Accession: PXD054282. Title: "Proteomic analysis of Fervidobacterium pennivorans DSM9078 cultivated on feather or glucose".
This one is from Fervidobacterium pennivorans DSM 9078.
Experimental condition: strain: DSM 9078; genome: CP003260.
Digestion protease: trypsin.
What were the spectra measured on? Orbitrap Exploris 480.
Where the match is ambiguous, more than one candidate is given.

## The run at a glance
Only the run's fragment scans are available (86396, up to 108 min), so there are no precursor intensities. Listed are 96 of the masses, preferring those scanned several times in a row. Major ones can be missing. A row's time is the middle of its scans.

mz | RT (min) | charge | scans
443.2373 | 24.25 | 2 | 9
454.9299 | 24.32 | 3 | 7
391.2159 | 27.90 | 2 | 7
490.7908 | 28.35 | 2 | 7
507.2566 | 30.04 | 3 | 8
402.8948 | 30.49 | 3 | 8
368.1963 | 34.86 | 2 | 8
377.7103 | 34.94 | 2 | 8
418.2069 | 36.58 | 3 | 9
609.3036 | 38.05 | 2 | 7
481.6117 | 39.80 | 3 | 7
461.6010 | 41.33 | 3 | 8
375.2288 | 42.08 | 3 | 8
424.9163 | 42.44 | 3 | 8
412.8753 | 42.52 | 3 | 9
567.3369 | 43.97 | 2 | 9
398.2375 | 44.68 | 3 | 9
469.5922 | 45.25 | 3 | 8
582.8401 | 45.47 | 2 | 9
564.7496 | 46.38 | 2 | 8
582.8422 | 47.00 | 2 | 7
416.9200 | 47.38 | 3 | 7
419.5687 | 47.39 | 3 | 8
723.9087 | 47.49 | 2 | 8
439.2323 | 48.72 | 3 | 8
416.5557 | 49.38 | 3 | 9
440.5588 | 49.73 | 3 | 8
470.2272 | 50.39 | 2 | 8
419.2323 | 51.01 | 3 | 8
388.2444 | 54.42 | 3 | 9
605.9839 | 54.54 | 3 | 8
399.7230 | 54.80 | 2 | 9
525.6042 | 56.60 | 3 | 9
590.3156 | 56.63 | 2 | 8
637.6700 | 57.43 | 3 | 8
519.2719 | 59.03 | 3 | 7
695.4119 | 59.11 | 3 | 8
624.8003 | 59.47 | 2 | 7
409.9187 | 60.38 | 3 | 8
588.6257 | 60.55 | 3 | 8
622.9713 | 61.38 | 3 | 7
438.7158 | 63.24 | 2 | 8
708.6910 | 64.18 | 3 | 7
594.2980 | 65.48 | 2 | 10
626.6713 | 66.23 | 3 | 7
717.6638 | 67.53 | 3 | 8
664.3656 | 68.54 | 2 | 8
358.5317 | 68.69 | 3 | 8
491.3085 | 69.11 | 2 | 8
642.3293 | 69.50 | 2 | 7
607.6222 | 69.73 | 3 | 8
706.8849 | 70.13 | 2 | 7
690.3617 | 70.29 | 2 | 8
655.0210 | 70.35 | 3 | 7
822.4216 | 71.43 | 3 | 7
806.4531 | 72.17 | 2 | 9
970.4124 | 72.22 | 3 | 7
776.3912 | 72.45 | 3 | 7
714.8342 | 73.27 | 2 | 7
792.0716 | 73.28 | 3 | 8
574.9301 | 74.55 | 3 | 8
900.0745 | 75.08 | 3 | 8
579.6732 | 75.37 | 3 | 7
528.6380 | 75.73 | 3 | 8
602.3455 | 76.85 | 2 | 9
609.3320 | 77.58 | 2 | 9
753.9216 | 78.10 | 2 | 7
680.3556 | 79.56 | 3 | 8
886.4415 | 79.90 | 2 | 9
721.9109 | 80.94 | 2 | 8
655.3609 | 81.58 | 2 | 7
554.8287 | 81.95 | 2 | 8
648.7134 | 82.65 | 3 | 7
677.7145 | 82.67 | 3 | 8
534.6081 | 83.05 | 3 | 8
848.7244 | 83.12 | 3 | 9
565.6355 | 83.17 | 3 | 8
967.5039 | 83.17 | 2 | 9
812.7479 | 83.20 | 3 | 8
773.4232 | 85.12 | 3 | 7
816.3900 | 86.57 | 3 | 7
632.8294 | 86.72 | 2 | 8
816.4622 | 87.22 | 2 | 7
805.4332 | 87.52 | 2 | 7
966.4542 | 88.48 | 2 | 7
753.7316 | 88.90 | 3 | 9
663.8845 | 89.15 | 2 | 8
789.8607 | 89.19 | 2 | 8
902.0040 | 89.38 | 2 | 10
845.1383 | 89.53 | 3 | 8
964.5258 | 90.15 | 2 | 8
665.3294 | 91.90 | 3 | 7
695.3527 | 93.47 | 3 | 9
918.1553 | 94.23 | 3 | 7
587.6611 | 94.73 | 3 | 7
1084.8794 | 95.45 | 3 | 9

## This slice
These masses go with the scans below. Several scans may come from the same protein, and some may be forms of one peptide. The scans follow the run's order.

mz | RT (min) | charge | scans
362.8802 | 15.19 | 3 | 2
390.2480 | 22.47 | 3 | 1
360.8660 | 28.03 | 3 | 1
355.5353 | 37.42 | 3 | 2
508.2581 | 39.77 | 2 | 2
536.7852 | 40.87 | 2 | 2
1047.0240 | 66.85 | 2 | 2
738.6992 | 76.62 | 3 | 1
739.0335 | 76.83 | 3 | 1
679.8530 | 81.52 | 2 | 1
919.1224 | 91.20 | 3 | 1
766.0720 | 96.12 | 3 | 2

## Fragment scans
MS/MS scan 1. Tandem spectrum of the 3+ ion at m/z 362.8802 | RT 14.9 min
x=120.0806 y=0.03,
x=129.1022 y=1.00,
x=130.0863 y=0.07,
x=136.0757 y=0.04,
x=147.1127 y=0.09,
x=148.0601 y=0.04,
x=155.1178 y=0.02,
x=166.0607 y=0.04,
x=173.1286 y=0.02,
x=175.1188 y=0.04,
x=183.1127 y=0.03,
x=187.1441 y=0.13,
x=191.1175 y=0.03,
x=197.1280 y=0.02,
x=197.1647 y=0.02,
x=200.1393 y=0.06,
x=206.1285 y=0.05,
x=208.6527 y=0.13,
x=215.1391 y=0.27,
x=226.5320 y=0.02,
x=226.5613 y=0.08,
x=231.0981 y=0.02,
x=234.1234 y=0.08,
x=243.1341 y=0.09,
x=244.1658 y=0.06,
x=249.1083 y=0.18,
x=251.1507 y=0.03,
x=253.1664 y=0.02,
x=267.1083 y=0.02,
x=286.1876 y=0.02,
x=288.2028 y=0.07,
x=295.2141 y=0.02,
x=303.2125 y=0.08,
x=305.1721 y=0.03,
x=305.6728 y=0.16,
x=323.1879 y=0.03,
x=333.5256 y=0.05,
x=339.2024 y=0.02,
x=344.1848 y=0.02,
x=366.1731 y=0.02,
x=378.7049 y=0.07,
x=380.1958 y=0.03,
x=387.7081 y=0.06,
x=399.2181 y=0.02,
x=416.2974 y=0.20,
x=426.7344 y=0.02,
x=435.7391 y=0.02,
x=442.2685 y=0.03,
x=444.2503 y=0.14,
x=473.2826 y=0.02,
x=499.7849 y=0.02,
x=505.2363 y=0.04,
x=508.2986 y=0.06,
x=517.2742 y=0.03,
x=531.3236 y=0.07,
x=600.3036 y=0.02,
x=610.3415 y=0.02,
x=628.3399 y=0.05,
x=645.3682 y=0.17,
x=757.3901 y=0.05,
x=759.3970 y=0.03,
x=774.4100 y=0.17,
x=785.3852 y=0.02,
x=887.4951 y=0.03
First choice: AKLENDIRK
P(correct): 0.99
Next best: none close
From: ABC-type dipeptide/oligopeptide/nickel transport system, permease component (Ferpe_1460, H9UDD6)
Ion assignments: y1-H2O at 129.1022, y1-NH3 at 130.0863, y1 at 147.1127, b2-NH3 at 183.1127, b2 at 200.1393, y3(2+) at 208.6527, y2-NH3 at 286.1876, b3-H2O at 295.2141, y2 at 303.2125, y5(2+) at 323.1879, y8(3+) at 339.2024, y6-H2O(2+) at 378.7049, y6(2+) at 387.7081, y3 at 416.2974, y7-NH3(2+) at 435.7391, b4 at 442.2685, y7(2+) at 444.2503, y8-NH3(2+) at 499.7849, y8(2+) at 508.2986, y4 at 531.3236, y5-NH3 at 628.3399, y5 at 645.3682, y6-NH3 at 757.3901, y6 at 774.4100, y7 at 887.4951

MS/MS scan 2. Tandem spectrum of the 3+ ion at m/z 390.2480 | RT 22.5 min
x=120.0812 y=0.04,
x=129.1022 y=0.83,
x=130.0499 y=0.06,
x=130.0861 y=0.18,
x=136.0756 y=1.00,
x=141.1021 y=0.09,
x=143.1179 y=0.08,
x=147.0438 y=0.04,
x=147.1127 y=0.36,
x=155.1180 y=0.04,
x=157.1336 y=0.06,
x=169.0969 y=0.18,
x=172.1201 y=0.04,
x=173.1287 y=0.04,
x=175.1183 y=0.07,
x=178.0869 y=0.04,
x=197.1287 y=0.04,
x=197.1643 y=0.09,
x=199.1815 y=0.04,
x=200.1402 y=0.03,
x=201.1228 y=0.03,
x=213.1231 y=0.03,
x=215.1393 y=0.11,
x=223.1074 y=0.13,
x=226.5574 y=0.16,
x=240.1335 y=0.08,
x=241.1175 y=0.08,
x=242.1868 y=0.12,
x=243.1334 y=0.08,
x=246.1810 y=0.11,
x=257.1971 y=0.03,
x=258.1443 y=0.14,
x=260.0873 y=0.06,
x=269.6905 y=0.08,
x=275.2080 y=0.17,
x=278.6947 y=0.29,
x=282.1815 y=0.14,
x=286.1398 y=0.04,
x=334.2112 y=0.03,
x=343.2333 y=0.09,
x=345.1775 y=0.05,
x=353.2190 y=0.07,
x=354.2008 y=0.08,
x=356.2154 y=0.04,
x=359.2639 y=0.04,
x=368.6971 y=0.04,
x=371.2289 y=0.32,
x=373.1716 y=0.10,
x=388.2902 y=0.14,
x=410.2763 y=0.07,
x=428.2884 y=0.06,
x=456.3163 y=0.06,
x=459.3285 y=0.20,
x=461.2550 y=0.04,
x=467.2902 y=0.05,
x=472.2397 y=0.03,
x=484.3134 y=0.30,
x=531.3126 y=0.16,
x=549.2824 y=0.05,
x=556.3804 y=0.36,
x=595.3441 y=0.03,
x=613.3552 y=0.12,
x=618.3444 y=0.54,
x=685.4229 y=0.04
First choice: KEILEPALKK
P(correct): 0.99
Next best: none close
From: ABC-type dipeptide/oligopeptide/nickel transport system, permease component (Ferpe_1460, H9UDD6)
Ion assignments: y1-H2O at 129.1022, y1-NH3 at 130.0861, y1 at 147.1127, b2-H2O at 240.1335, b2-NH3 at 241.1175, y2-H2O at 257.1971, b2 at 258.1443, y2 at 275.2080, y5(2+) at 278.6947, PAL internal at 282.1815, y6-H2O(2+) at 334.2112, a3 at 343.2333, b3-H2O at 353.2190, b3-NH3 at 354.2008, EIL internal at 356.2154, b3 at 371.2289, y3 at 388.2902, PALK internal at 410.2763, a4 at 456.3163, y4 at 459.3285, b4-NH3 at 467.2902, b4 at 484.3134, y5 at 556.3804, b5-H2O at 595.3441, b5 at 613.3552, y6 at 685.4229

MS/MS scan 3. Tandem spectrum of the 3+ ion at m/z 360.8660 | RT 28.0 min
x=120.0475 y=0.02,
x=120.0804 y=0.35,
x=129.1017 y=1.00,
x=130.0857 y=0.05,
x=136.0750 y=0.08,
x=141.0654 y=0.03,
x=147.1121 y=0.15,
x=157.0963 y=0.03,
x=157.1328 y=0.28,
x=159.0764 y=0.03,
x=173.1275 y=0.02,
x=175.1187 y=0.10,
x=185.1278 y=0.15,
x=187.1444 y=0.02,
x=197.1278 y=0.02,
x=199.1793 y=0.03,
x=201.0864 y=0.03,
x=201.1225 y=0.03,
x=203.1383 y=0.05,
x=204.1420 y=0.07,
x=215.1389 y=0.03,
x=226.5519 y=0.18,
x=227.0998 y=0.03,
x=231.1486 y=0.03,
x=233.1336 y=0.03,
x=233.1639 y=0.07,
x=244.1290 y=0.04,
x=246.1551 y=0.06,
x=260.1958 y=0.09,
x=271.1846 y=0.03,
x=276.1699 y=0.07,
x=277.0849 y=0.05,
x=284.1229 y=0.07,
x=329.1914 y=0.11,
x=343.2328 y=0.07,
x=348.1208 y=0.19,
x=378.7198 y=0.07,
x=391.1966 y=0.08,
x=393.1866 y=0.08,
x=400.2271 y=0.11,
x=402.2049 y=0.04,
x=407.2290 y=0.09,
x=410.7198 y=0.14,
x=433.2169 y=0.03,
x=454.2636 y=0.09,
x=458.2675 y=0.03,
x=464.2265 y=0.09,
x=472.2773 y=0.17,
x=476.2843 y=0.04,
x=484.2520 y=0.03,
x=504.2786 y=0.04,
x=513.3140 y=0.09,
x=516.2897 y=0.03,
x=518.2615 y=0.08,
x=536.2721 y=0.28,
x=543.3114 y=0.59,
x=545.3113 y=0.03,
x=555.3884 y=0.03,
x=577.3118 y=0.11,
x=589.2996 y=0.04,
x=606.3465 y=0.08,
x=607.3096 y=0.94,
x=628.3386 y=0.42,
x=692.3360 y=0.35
First choice: IFKDIAM[+15.9949]AR
P(correct): 0.99
Next best: none close
From: ABC-type dipeptide/oligopeptide/nickel transport system, permease component (Ferpe_1460, H9UDD6)
Ion assignments: imm(F) at 120.0804, y1 at 175.1187, a2 at 233.1639, b4-NH3(2+) at 244.1290, y2 at 246.1551, y3-CH4SO at 329.1914, y7-CH4SO(2+) at 378.7198, y3 at 393.1866, y4-CH4SO at 400.2271, y7-NH3(2+) at 402.2049, y7(2+) at 410.7198, y4 at 464.2265, a4 at 476.2843, y8(2+) at 484.2520, b4 at 504.2786, y5-CH4SO at 513.3140, y5 at 577.3118, y6-CH4SO at 628.3386, y6 at 692.3360

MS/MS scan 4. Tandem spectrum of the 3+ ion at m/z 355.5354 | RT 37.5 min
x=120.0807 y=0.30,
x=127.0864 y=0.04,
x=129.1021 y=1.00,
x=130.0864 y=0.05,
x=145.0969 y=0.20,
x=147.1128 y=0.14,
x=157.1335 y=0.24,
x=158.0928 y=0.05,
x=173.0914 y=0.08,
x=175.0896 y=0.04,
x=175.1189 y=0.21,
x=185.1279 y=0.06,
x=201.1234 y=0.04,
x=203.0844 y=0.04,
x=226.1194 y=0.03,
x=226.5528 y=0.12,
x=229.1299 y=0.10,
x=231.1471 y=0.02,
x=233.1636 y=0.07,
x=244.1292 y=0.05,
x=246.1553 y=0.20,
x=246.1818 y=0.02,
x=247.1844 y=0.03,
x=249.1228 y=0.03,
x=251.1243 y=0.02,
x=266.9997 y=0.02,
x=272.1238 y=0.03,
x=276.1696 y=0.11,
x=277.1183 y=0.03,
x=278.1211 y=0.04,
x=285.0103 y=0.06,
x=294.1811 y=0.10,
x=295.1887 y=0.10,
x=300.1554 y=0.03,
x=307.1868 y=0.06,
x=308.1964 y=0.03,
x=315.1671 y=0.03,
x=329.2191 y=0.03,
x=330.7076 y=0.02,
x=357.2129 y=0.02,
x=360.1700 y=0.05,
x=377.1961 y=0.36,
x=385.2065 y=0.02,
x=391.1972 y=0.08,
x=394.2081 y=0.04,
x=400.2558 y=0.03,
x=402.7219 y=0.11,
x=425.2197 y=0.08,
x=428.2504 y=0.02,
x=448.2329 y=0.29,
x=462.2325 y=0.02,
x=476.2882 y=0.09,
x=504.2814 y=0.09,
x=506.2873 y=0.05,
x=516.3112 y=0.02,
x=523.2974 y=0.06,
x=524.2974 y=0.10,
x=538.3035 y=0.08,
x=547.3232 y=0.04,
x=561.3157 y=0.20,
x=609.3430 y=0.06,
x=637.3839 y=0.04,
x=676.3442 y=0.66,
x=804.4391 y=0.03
Compared with scan 3, this peptide measures about 15.99 Da lighter. Shared peaks include scan 3's b4, y1 and y2. Moved by the same mass, divided by the ion's charge: that scan's y3 to 377.1961, y4 to 448.2329, y5 to 561.3157, y6 to 676.3442, y7(2+) to 402.7219.
First choice: IFKDIAMAR
P(correct): 0.99
Next best: none close
From: ABC-type dipeptide/oligopeptide/nickel transport system, permease component (Ferpe_1460, H9UDD6)
Ion assignments: imm(F) at 120.0807, IA-CO internal at 157.1335, y1-NH3 at 158.0928, AM-CO internal at 175.0896, y1 at 175.1189, IA internal at 185.1279, AM internal at 203.0844, y6(3+) at 226.1194, y2-NH3 at 229.1299, a2 at 233.1636, b4-NH3(2+) at 244.1292, y2 at 246.1553, FK internal at 276.1696, DIA internal at 300.1554, KDI internal at 357.2129, y3-NH3 at 360.1700, y3 at 377.1961, FKD internal at 391.1972, y7-NH3(2+) at 394.2081, y7(2+) at 402.7219, KDIA internal at 428.2504, y4 at 448.2329, a4 at 476.2882, b4 at 504.2814, y5 at 561.3157, y6 at 676.3442, y7 at 804.4391

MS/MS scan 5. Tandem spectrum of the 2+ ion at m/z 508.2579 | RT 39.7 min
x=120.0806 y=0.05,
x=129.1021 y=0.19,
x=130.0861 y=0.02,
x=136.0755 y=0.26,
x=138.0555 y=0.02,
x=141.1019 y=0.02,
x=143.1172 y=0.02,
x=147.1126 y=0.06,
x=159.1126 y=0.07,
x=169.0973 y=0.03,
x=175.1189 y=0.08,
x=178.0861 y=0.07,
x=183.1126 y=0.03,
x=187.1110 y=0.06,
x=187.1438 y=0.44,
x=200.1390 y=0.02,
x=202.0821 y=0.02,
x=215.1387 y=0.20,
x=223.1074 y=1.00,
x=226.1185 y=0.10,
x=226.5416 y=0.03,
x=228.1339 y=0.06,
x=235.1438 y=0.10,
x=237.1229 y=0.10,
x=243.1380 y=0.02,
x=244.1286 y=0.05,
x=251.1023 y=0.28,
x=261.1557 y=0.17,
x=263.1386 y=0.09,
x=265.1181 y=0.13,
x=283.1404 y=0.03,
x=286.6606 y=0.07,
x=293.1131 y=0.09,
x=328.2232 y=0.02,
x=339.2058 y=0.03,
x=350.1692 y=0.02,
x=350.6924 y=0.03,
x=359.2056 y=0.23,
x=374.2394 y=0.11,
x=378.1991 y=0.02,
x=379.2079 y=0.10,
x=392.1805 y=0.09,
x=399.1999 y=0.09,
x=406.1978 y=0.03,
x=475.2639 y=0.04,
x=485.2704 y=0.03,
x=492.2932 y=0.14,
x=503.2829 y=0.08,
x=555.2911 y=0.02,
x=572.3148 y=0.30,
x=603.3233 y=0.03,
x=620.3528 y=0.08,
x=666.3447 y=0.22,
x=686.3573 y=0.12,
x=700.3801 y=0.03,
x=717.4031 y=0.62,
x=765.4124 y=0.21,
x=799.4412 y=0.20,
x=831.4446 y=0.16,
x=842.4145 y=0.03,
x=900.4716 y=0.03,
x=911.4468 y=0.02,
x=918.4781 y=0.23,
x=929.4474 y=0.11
First choice: SYVYELNK
P(correct): 0.99
Next best: none close
From: ABC-type dipeptide/oligopeptide/nickel transport system, permease component (Ferpe_1460, H9UDD6)
Ion assignments: y1-H2O at 129.1021, y1-NH3 at 130.0861, imm(Y) at 136.0755, y1 at 147.1126, a2 at 223.1074, y4-H2O(2+) at 243.1380, y2-NH3 at 244.1286, b2 at 251.1023, y2 at 261.1557, b3 at 350.1692, y3 at 374.2394, VYE internal at 392.1805, YEL internal at 406.1978, y4-H2O at 485.2704, y4 at 503.2829, y5 at 666.3447, y6 at 765.4124, y7-NH3 at 911.4468
Another precursor seems to contribute: TILNPGSVGR (2+), giving y1 at 175.1189, b2 at 215.1387, b3 at 328.2232, y5 at 475.2639, y6 at 572.3148, y7 at 686.3573, y8 at 799.4412

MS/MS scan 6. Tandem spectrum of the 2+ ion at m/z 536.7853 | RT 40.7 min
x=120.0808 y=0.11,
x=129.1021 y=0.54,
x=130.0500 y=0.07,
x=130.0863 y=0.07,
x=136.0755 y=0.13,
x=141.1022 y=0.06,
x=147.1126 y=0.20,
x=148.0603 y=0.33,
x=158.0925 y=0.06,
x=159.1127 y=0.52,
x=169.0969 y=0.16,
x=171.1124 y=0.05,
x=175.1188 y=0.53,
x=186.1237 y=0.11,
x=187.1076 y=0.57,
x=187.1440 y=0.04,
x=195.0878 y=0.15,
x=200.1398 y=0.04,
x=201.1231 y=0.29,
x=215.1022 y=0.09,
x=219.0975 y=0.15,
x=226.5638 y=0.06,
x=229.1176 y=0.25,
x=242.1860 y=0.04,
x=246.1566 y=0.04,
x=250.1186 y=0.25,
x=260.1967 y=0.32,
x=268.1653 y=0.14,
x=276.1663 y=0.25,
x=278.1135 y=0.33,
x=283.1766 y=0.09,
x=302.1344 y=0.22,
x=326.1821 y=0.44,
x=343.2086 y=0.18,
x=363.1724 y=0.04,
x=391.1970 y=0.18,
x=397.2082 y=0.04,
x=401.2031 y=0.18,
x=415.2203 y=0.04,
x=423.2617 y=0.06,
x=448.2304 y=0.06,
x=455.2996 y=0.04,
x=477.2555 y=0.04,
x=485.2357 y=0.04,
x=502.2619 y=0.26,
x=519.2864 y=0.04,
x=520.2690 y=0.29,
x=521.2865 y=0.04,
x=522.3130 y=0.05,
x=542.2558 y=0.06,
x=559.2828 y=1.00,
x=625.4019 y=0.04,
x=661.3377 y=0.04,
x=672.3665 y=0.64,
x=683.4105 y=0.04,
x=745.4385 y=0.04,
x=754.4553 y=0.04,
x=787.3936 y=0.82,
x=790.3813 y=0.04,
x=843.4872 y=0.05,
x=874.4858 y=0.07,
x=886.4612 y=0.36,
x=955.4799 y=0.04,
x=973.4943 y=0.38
First choice: VSVDIGPETR
P(correct): 0.99
Next best: none close
From: ABC-type dipeptide/oligopeptide/nickel transport system, permease component (Ferpe_1460, H9UDD6)
Ion assignments: y1-NH3 at 158.0925, a2 at 159.1127, b2-H2O at 169.0969, IG internal at 171.1124, y1 at 175.1188, b2 at 187.1076, DI-CO internal at 201.1231, VD internal at 215.1022, DI internal at 229.1176, b3-H2O at 268.1653, y2 at 276.1663, SVD internal at 302.1344, IGPE internal at 397.2082, b4 at 401.2031, SVDI internal at 415.2203, y4-NH3 at 485.2357, y4 at 502.2619, y5-NH3 at 542.2558, y5 at 559.2828, y6 at 672.3665, y7 at 787.3936, y8 at 886.4612, y9-H2O at 955.4799, y9 at 973.4943

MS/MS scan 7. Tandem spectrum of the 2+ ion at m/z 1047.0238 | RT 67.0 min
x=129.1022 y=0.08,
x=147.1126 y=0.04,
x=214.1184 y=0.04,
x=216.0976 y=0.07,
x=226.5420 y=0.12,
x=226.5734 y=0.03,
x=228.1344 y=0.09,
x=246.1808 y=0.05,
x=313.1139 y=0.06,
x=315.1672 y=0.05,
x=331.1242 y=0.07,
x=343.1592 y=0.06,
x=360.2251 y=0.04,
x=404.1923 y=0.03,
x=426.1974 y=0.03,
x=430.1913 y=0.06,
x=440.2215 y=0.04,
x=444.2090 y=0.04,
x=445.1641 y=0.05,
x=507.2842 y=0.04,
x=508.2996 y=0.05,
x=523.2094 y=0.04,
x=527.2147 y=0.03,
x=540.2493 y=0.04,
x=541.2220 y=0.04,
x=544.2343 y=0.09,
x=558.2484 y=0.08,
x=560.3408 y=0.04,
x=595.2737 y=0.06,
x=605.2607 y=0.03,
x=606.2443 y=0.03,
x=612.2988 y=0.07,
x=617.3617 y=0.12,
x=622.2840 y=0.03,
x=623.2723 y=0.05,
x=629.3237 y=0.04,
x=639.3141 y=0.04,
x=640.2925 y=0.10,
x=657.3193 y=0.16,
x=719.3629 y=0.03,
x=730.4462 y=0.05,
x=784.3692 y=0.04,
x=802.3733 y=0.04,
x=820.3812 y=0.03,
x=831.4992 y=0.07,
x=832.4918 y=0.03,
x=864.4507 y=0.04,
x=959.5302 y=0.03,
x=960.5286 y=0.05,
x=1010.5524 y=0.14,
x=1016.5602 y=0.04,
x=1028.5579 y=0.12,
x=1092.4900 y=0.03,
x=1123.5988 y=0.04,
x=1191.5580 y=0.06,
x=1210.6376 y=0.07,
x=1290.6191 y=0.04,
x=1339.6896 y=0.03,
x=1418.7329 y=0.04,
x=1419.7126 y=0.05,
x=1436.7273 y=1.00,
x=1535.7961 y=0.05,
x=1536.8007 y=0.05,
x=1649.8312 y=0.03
First choice: LNDTNVPESYETLGSQVVK
P(correct): 0.99
Next best: none close
From: ABC-type dipeptide/oligopeptide/nickel transport system, permease component (Ferpe_1460, H9UDD6)
Ion assignments: y1-H2O at 129.1022, y1 at 147.1126, NV internal at 214.1184, TN internal at 216.0976, b2 at 228.1344, y2 at 246.1808, NDT-H2O internal at 313.1139, a3 at 315.1672, NDT internal at 331.1242, b3 at 343.1592, b4-H2O at 426.1974, DTNV internal at 430.1913, b4 at 444.2090, NDTN internal at 445.1641, b5-NH3 at 541.2220, b5 at 558.2484, y5 at 560.3408, PESYE internal at 606.2443, y6 at 617.3617, a6 at 629.3237, b6-H2O at 639.3141, b6-NH3 at 640.2925, b6 at 657.3193, y7 at 730.4462, y8 at 831.4992, y9 at 960.5286, y10 at 1123.5988, y11 at 1210.6376, y13-NH3 at 1419.7126, y13 at 1436.7273, y14 at 1535.7961, y14 M+1 at 1536.8007, y15 at 1649.8312

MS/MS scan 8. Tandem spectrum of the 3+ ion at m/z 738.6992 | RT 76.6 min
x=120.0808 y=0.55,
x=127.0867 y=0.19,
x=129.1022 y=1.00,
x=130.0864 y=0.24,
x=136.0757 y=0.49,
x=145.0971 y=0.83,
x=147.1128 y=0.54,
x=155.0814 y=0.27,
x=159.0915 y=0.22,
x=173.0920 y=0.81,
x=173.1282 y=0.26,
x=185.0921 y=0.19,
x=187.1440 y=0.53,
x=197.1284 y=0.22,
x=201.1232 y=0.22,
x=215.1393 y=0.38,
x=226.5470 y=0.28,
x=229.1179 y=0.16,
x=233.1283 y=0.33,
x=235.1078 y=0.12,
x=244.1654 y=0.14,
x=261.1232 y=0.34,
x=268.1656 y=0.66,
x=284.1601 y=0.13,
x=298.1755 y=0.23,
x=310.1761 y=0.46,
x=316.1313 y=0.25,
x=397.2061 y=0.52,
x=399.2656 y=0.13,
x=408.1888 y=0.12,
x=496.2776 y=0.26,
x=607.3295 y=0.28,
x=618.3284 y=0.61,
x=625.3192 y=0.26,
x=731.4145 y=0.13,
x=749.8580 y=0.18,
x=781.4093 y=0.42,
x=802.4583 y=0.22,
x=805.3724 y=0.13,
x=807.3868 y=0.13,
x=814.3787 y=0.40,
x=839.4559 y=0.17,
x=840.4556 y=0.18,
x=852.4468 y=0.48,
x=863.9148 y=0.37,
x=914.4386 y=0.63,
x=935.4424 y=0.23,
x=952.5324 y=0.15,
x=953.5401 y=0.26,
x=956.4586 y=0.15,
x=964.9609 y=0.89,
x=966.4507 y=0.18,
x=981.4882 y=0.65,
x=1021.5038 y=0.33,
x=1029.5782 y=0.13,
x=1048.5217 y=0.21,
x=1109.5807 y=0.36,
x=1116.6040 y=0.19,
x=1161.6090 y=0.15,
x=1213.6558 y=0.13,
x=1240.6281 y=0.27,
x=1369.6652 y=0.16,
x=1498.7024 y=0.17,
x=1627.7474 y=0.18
First choice: ATLTTVEEEMKEAGVEVSYK
P(correct): 0.99
Next best: none close
From: ABC-type dipeptide/oligopeptide/nickel transport system, permease component (Ferpe_1460, H9UDD6)
Ion assignments: y1-H2O at 129.1022, y1-NH3 at 130.0864, imm(Y) at 136.0757, a2 at 145.0971, y1 at 147.1128, b2-H2O at 155.0814, b2 at 173.0920, TV-CO internal at 173.1282, TL-CO internal at 187.1440, TL-H2O internal at 197.1284, TV internal at 201.1232, TL internal at 215.1393, VE internal at 229.1179, b3-H2O at 268.1656, y2 at 310.1761, y3 at 397.2061, y4 at 496.2776, y5 at 625.3192, y13(2+) at 749.8580, y7 at 781.4093, y14-H2O(2+) at 805.3724, y14(2+) at 814.3787, y8 at 852.4468, y15(2+) at 863.9148, y16(2+) at 914.4386, b9-H2O at 956.4586, y17(2+) at 964.9609, y9 at 981.4882, y18(2+) at 1021.5038, y10 at 1109.5807, y11 at 1240.6281, y12 at 1369.6652, y13 at 1498.7024, y14 at 1627.7474

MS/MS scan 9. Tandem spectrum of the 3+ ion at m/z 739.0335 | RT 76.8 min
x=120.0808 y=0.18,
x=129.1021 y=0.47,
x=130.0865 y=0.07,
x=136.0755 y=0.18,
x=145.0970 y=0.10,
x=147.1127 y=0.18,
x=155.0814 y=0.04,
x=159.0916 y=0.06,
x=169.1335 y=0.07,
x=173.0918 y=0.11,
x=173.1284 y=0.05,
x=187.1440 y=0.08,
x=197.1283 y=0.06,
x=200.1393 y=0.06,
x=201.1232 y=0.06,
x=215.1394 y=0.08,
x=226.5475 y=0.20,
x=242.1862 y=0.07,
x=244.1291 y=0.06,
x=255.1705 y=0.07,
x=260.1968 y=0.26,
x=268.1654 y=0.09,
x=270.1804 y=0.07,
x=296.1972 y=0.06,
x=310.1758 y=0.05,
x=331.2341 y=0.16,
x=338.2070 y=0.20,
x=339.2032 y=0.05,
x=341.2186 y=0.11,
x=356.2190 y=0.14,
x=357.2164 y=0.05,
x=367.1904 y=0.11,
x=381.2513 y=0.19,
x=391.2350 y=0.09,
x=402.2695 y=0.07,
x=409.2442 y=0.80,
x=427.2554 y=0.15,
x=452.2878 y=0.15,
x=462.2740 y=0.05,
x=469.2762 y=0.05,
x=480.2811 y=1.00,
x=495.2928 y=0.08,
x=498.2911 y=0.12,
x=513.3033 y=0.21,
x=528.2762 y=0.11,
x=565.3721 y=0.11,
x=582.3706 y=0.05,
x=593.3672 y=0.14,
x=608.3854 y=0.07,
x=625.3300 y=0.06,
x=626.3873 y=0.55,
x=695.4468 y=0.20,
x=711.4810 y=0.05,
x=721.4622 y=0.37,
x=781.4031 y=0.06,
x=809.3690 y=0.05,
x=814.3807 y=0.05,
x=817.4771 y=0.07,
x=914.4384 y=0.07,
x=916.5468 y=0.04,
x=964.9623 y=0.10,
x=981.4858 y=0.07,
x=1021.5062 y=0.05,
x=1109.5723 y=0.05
First choice: ATLTTVEEEMKEAGVEVSYK via the M+1 peak
P(correct): 0.99
Next best: none close
From: ABC-type dipeptide/oligopeptide/nickel transport system, permease component (Ferpe_1460, H9UDD6)
Ion assignments: y1-H2O at 129.1021, y1-NH3 at 130.0865, imm(Y) at 136.0755, a2 at 145.0970, y1 at 147.1127, b2-H2O at 155.0814, b2 at 173.0918, b3-H2O at 268.1654, y2 at 310.1758, y7 at 781.4031, y14(2+) at 814.3807, y16(2+) at 914.4384, y17(2+) at 964.9623, y9 at 981.4858, y18(2+) at 1021.5062, y10 at 1109.5723

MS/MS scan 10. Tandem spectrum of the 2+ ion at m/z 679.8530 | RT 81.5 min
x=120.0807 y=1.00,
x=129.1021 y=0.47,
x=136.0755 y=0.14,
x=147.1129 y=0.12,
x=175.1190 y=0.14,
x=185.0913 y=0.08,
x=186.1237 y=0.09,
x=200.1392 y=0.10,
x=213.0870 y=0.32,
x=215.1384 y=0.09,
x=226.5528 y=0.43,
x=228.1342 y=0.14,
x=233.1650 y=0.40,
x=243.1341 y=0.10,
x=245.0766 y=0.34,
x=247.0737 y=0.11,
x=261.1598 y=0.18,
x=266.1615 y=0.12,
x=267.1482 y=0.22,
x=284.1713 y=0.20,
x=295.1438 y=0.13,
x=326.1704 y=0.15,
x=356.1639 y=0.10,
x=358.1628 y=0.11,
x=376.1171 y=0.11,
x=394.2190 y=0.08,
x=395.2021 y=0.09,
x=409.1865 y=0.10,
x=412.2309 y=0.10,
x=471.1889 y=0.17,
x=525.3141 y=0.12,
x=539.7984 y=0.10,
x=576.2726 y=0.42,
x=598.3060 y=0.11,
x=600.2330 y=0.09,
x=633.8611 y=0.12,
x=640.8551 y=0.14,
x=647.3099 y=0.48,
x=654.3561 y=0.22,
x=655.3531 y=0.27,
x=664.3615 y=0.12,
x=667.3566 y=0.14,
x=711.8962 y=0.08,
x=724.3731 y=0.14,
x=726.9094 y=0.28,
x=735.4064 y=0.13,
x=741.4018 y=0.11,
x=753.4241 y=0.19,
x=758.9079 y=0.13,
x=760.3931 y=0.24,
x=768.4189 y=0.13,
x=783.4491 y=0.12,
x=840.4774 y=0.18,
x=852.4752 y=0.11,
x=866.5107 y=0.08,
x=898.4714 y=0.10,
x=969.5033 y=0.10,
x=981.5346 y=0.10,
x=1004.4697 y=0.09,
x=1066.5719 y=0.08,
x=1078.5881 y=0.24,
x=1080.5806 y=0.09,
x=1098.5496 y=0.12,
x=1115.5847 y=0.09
First choice: FLEAYAGFELAK
P(correct): 0.99
Next best: none close
From: ABC-type dipeptide/oligopeptide/nickel transport system, permease component (Ferpe_1460, H9UDD6)
Ion assignments: imm(F) at 120.0807, y1-H2O at 129.1021, imm(Y) at 136.0755, y1 at 147.1129, y2-H2O at 200.1392, a2 at 233.1650, b2 at 261.1598, y6 at 664.3615, y7 at 735.4064, y8 at 898.4714, y9 at 969.5033, y10 at 1098.5496

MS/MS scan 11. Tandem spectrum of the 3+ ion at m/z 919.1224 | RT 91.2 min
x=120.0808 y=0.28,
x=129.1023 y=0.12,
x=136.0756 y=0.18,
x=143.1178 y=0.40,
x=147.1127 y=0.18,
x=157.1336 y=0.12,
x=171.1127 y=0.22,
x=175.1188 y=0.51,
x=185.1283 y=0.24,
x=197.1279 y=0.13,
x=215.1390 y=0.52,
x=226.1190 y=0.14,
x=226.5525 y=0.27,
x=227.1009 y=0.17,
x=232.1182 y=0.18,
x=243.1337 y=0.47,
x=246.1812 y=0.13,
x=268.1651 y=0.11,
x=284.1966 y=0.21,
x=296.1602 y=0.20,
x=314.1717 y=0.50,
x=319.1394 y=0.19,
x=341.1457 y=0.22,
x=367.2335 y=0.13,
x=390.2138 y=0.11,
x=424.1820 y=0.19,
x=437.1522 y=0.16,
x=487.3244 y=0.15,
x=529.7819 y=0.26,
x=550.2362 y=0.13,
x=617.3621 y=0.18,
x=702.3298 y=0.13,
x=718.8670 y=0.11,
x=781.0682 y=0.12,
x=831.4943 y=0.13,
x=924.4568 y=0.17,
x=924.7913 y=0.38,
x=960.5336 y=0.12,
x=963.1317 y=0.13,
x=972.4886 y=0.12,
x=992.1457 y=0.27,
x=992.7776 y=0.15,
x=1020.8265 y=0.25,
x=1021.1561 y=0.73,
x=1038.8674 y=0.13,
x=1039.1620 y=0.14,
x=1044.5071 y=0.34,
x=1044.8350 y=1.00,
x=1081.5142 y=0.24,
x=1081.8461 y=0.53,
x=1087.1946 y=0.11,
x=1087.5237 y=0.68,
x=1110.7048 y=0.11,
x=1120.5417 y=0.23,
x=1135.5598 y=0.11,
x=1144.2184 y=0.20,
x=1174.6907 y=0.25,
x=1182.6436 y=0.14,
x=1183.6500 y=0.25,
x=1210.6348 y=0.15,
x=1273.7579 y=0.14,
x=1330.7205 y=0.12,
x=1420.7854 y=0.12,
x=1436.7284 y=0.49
First choice: SMM[+15.9949]AILLNDTNVPESYETLGSQVVK
P(correct): 0.40
Next best: SM[+15.9949]MAILLNDTNVPESYETLGSQVVK - 0.25; SM[+15.9949]MALLLNDTNVPESYETLGSQVVK - 0.25
From: ABC-type dipeptide/oligopeptide/nickel transport system, permease component (Ferpe_1460, H9UDD6)
Ion assignments, assuming the first: y1-H2O at 129.1023, imm(Y) at 136.0756, y1 at 147.1127, y2 at 246.1812, b4 at 437.1522, b5 at 550.2362, y6 at 617.3621, y13(2+) at 718.8670, y8 at 831.4943, y17-H2O(2+) at 924.4568, y9 at 960.5336, y11 at 1210.6348, y13 at 1436.7284
Another precursor seems to contribute: FGNVM[+15.9949]VSNM[+15.9949]ILLGALVK (2+), giving b3 at 319.1394, y5 at 487.3244, y11 at 1174.6907, y12 at 1273.7579, y13 at 1420.7854

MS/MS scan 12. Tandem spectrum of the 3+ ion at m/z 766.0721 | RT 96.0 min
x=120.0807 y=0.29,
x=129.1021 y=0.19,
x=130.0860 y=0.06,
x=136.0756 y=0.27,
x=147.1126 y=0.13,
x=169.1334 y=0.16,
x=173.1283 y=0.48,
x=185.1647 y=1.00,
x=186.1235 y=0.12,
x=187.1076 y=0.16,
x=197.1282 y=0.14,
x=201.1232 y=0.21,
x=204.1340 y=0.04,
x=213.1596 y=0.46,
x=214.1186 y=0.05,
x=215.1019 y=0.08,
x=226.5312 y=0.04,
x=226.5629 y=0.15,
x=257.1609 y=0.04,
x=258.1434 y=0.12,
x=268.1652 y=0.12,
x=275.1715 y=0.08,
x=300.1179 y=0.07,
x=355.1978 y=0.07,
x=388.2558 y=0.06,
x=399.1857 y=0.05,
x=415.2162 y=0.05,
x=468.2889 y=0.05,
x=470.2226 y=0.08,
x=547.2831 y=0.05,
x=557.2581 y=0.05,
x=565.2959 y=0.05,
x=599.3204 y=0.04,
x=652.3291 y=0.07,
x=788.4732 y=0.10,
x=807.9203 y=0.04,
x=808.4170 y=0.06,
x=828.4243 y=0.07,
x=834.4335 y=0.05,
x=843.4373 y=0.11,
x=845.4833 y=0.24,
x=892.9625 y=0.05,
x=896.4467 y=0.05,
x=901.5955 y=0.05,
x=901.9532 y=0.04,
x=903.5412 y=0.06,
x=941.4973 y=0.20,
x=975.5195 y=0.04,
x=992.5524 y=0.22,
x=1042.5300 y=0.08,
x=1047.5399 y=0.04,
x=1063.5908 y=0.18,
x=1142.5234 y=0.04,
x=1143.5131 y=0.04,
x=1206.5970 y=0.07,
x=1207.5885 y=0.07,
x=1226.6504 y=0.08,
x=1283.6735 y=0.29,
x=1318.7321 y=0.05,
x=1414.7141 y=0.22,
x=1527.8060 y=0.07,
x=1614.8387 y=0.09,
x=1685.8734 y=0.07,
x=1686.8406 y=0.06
First choice: VLSDPVASLMGYAFGGTNKLQK
P(correct): 0.99
Next best: none close
From: ABC-type dipeptide/oligopeptide/nickel transport system, permease component (Ferpe_1460, H9UDD6)
Ion assignments: imm(F) at 120.0807, y1-H2O at 129.1021, y1-NH3 at 130.0860, imm(Y) at 136.0756, y1 at 147.1126, PV-CO internal at 169.1334, LS-CO internal at 173.1283, a2 at 185.1647, PV internal at 197.1282, LS internal at 201.1232, b2 at 213.1596, y2-H2O at 257.1609, y2-NH3 at 258.1434, PVA internal at 268.1652, y2 at 275.1715, SDP internal at 300.1179, PVAS internal at 355.1978, y3 at 388.2558, SDPV internal at 399.1857, b4 at 415.2162, PVASLM internal at 599.3204, y15(2+) at 807.9203, y15(2+) M+1 at 808.4170, y16-H2O(2+) at 834.4335, y16(2+) at 843.4373, y8 at 845.4833, y18(2+) at 941.4973, y9-NH3 at 975.5195, y9 at 992.5524, y20(2+) at 1042.5300, y10 at 1063.5908, y11 at 1226.6504, y12 at 1283.6735, y13 at 1414.7141, y14 at 1527.8060, y15 at 1614.8387, y16 at 1685.8734

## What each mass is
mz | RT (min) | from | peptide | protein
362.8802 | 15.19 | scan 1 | AKLENDIRK | ABC-type dipeptide/oligopeptide/nickel transport system, permease component (H9UDD6)
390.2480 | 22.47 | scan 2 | KEILEPALKK | ABC-type dipeptide/oligopeptide/nickel transport system, permease component (H9UDD6)
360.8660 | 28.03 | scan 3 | IFKDIAM[+15.9949]AR | ABC-type dipeptide/oligopeptide/nickel transport system, permease component (H9UDD6)
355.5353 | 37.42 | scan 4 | IFKDIAMAR | ABC-type dipeptide/oligopeptide/nickel transport system, permease component (H9UDD6)
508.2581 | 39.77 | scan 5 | SYVYELNK | ABC-type dipeptide/oligopeptide/nickel transport system, permease component (H9UDD6)
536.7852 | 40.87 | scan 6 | VSVDIGPETR | ABC-type dipeptide/oligopeptide/nickel transport system, permease component (H9UDD6)
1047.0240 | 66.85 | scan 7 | LNDTNVPESYETLGSQVVK | ABC-type dipeptide/oligopeptide/nickel transport system, permease component (H9UDD6)
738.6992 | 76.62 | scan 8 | ATLTTVEEEMKEAGVEVSYK | ABC-type dipeptide/oligopeptide/nickel transport system, permease component (H9UDD6)
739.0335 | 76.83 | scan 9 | ATLTTVEEEMKEAGVEVSYK via the M+1 peak | ABC-type dipeptide/oligopeptide/nickel transport system, permease component (H9UDD6)
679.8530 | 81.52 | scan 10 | FLEAYAGFELAK | ABC-type dipeptide/oligopeptide/nickel transport system, permease component (H9UDD6)
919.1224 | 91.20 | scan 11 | SMM[+15.9949]AILLNDTNVPESYETLGSQVVK (site uncertain) | ABC-type dipeptide/oligopeptide/nickel transport system, permease component (H9UDD6)
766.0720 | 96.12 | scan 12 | VLSDPVASLMGYAFGGTNKLQK | ABC-type dipeptide/oligopeptide/nickel transport system, permease component (H9UDD6)

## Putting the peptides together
- Scans 1, 2, 3, 4, 5, 6, 7, 8, 9, 10, 11 and 12: 10 peptides of ABC-type dipeptide/oligopeptide/nickel transport system, permease component (Ferpe_1460, H9UDD6). These scans cover residues 346-355, 358-377, 382-412 and 420-483 of its 828 residues.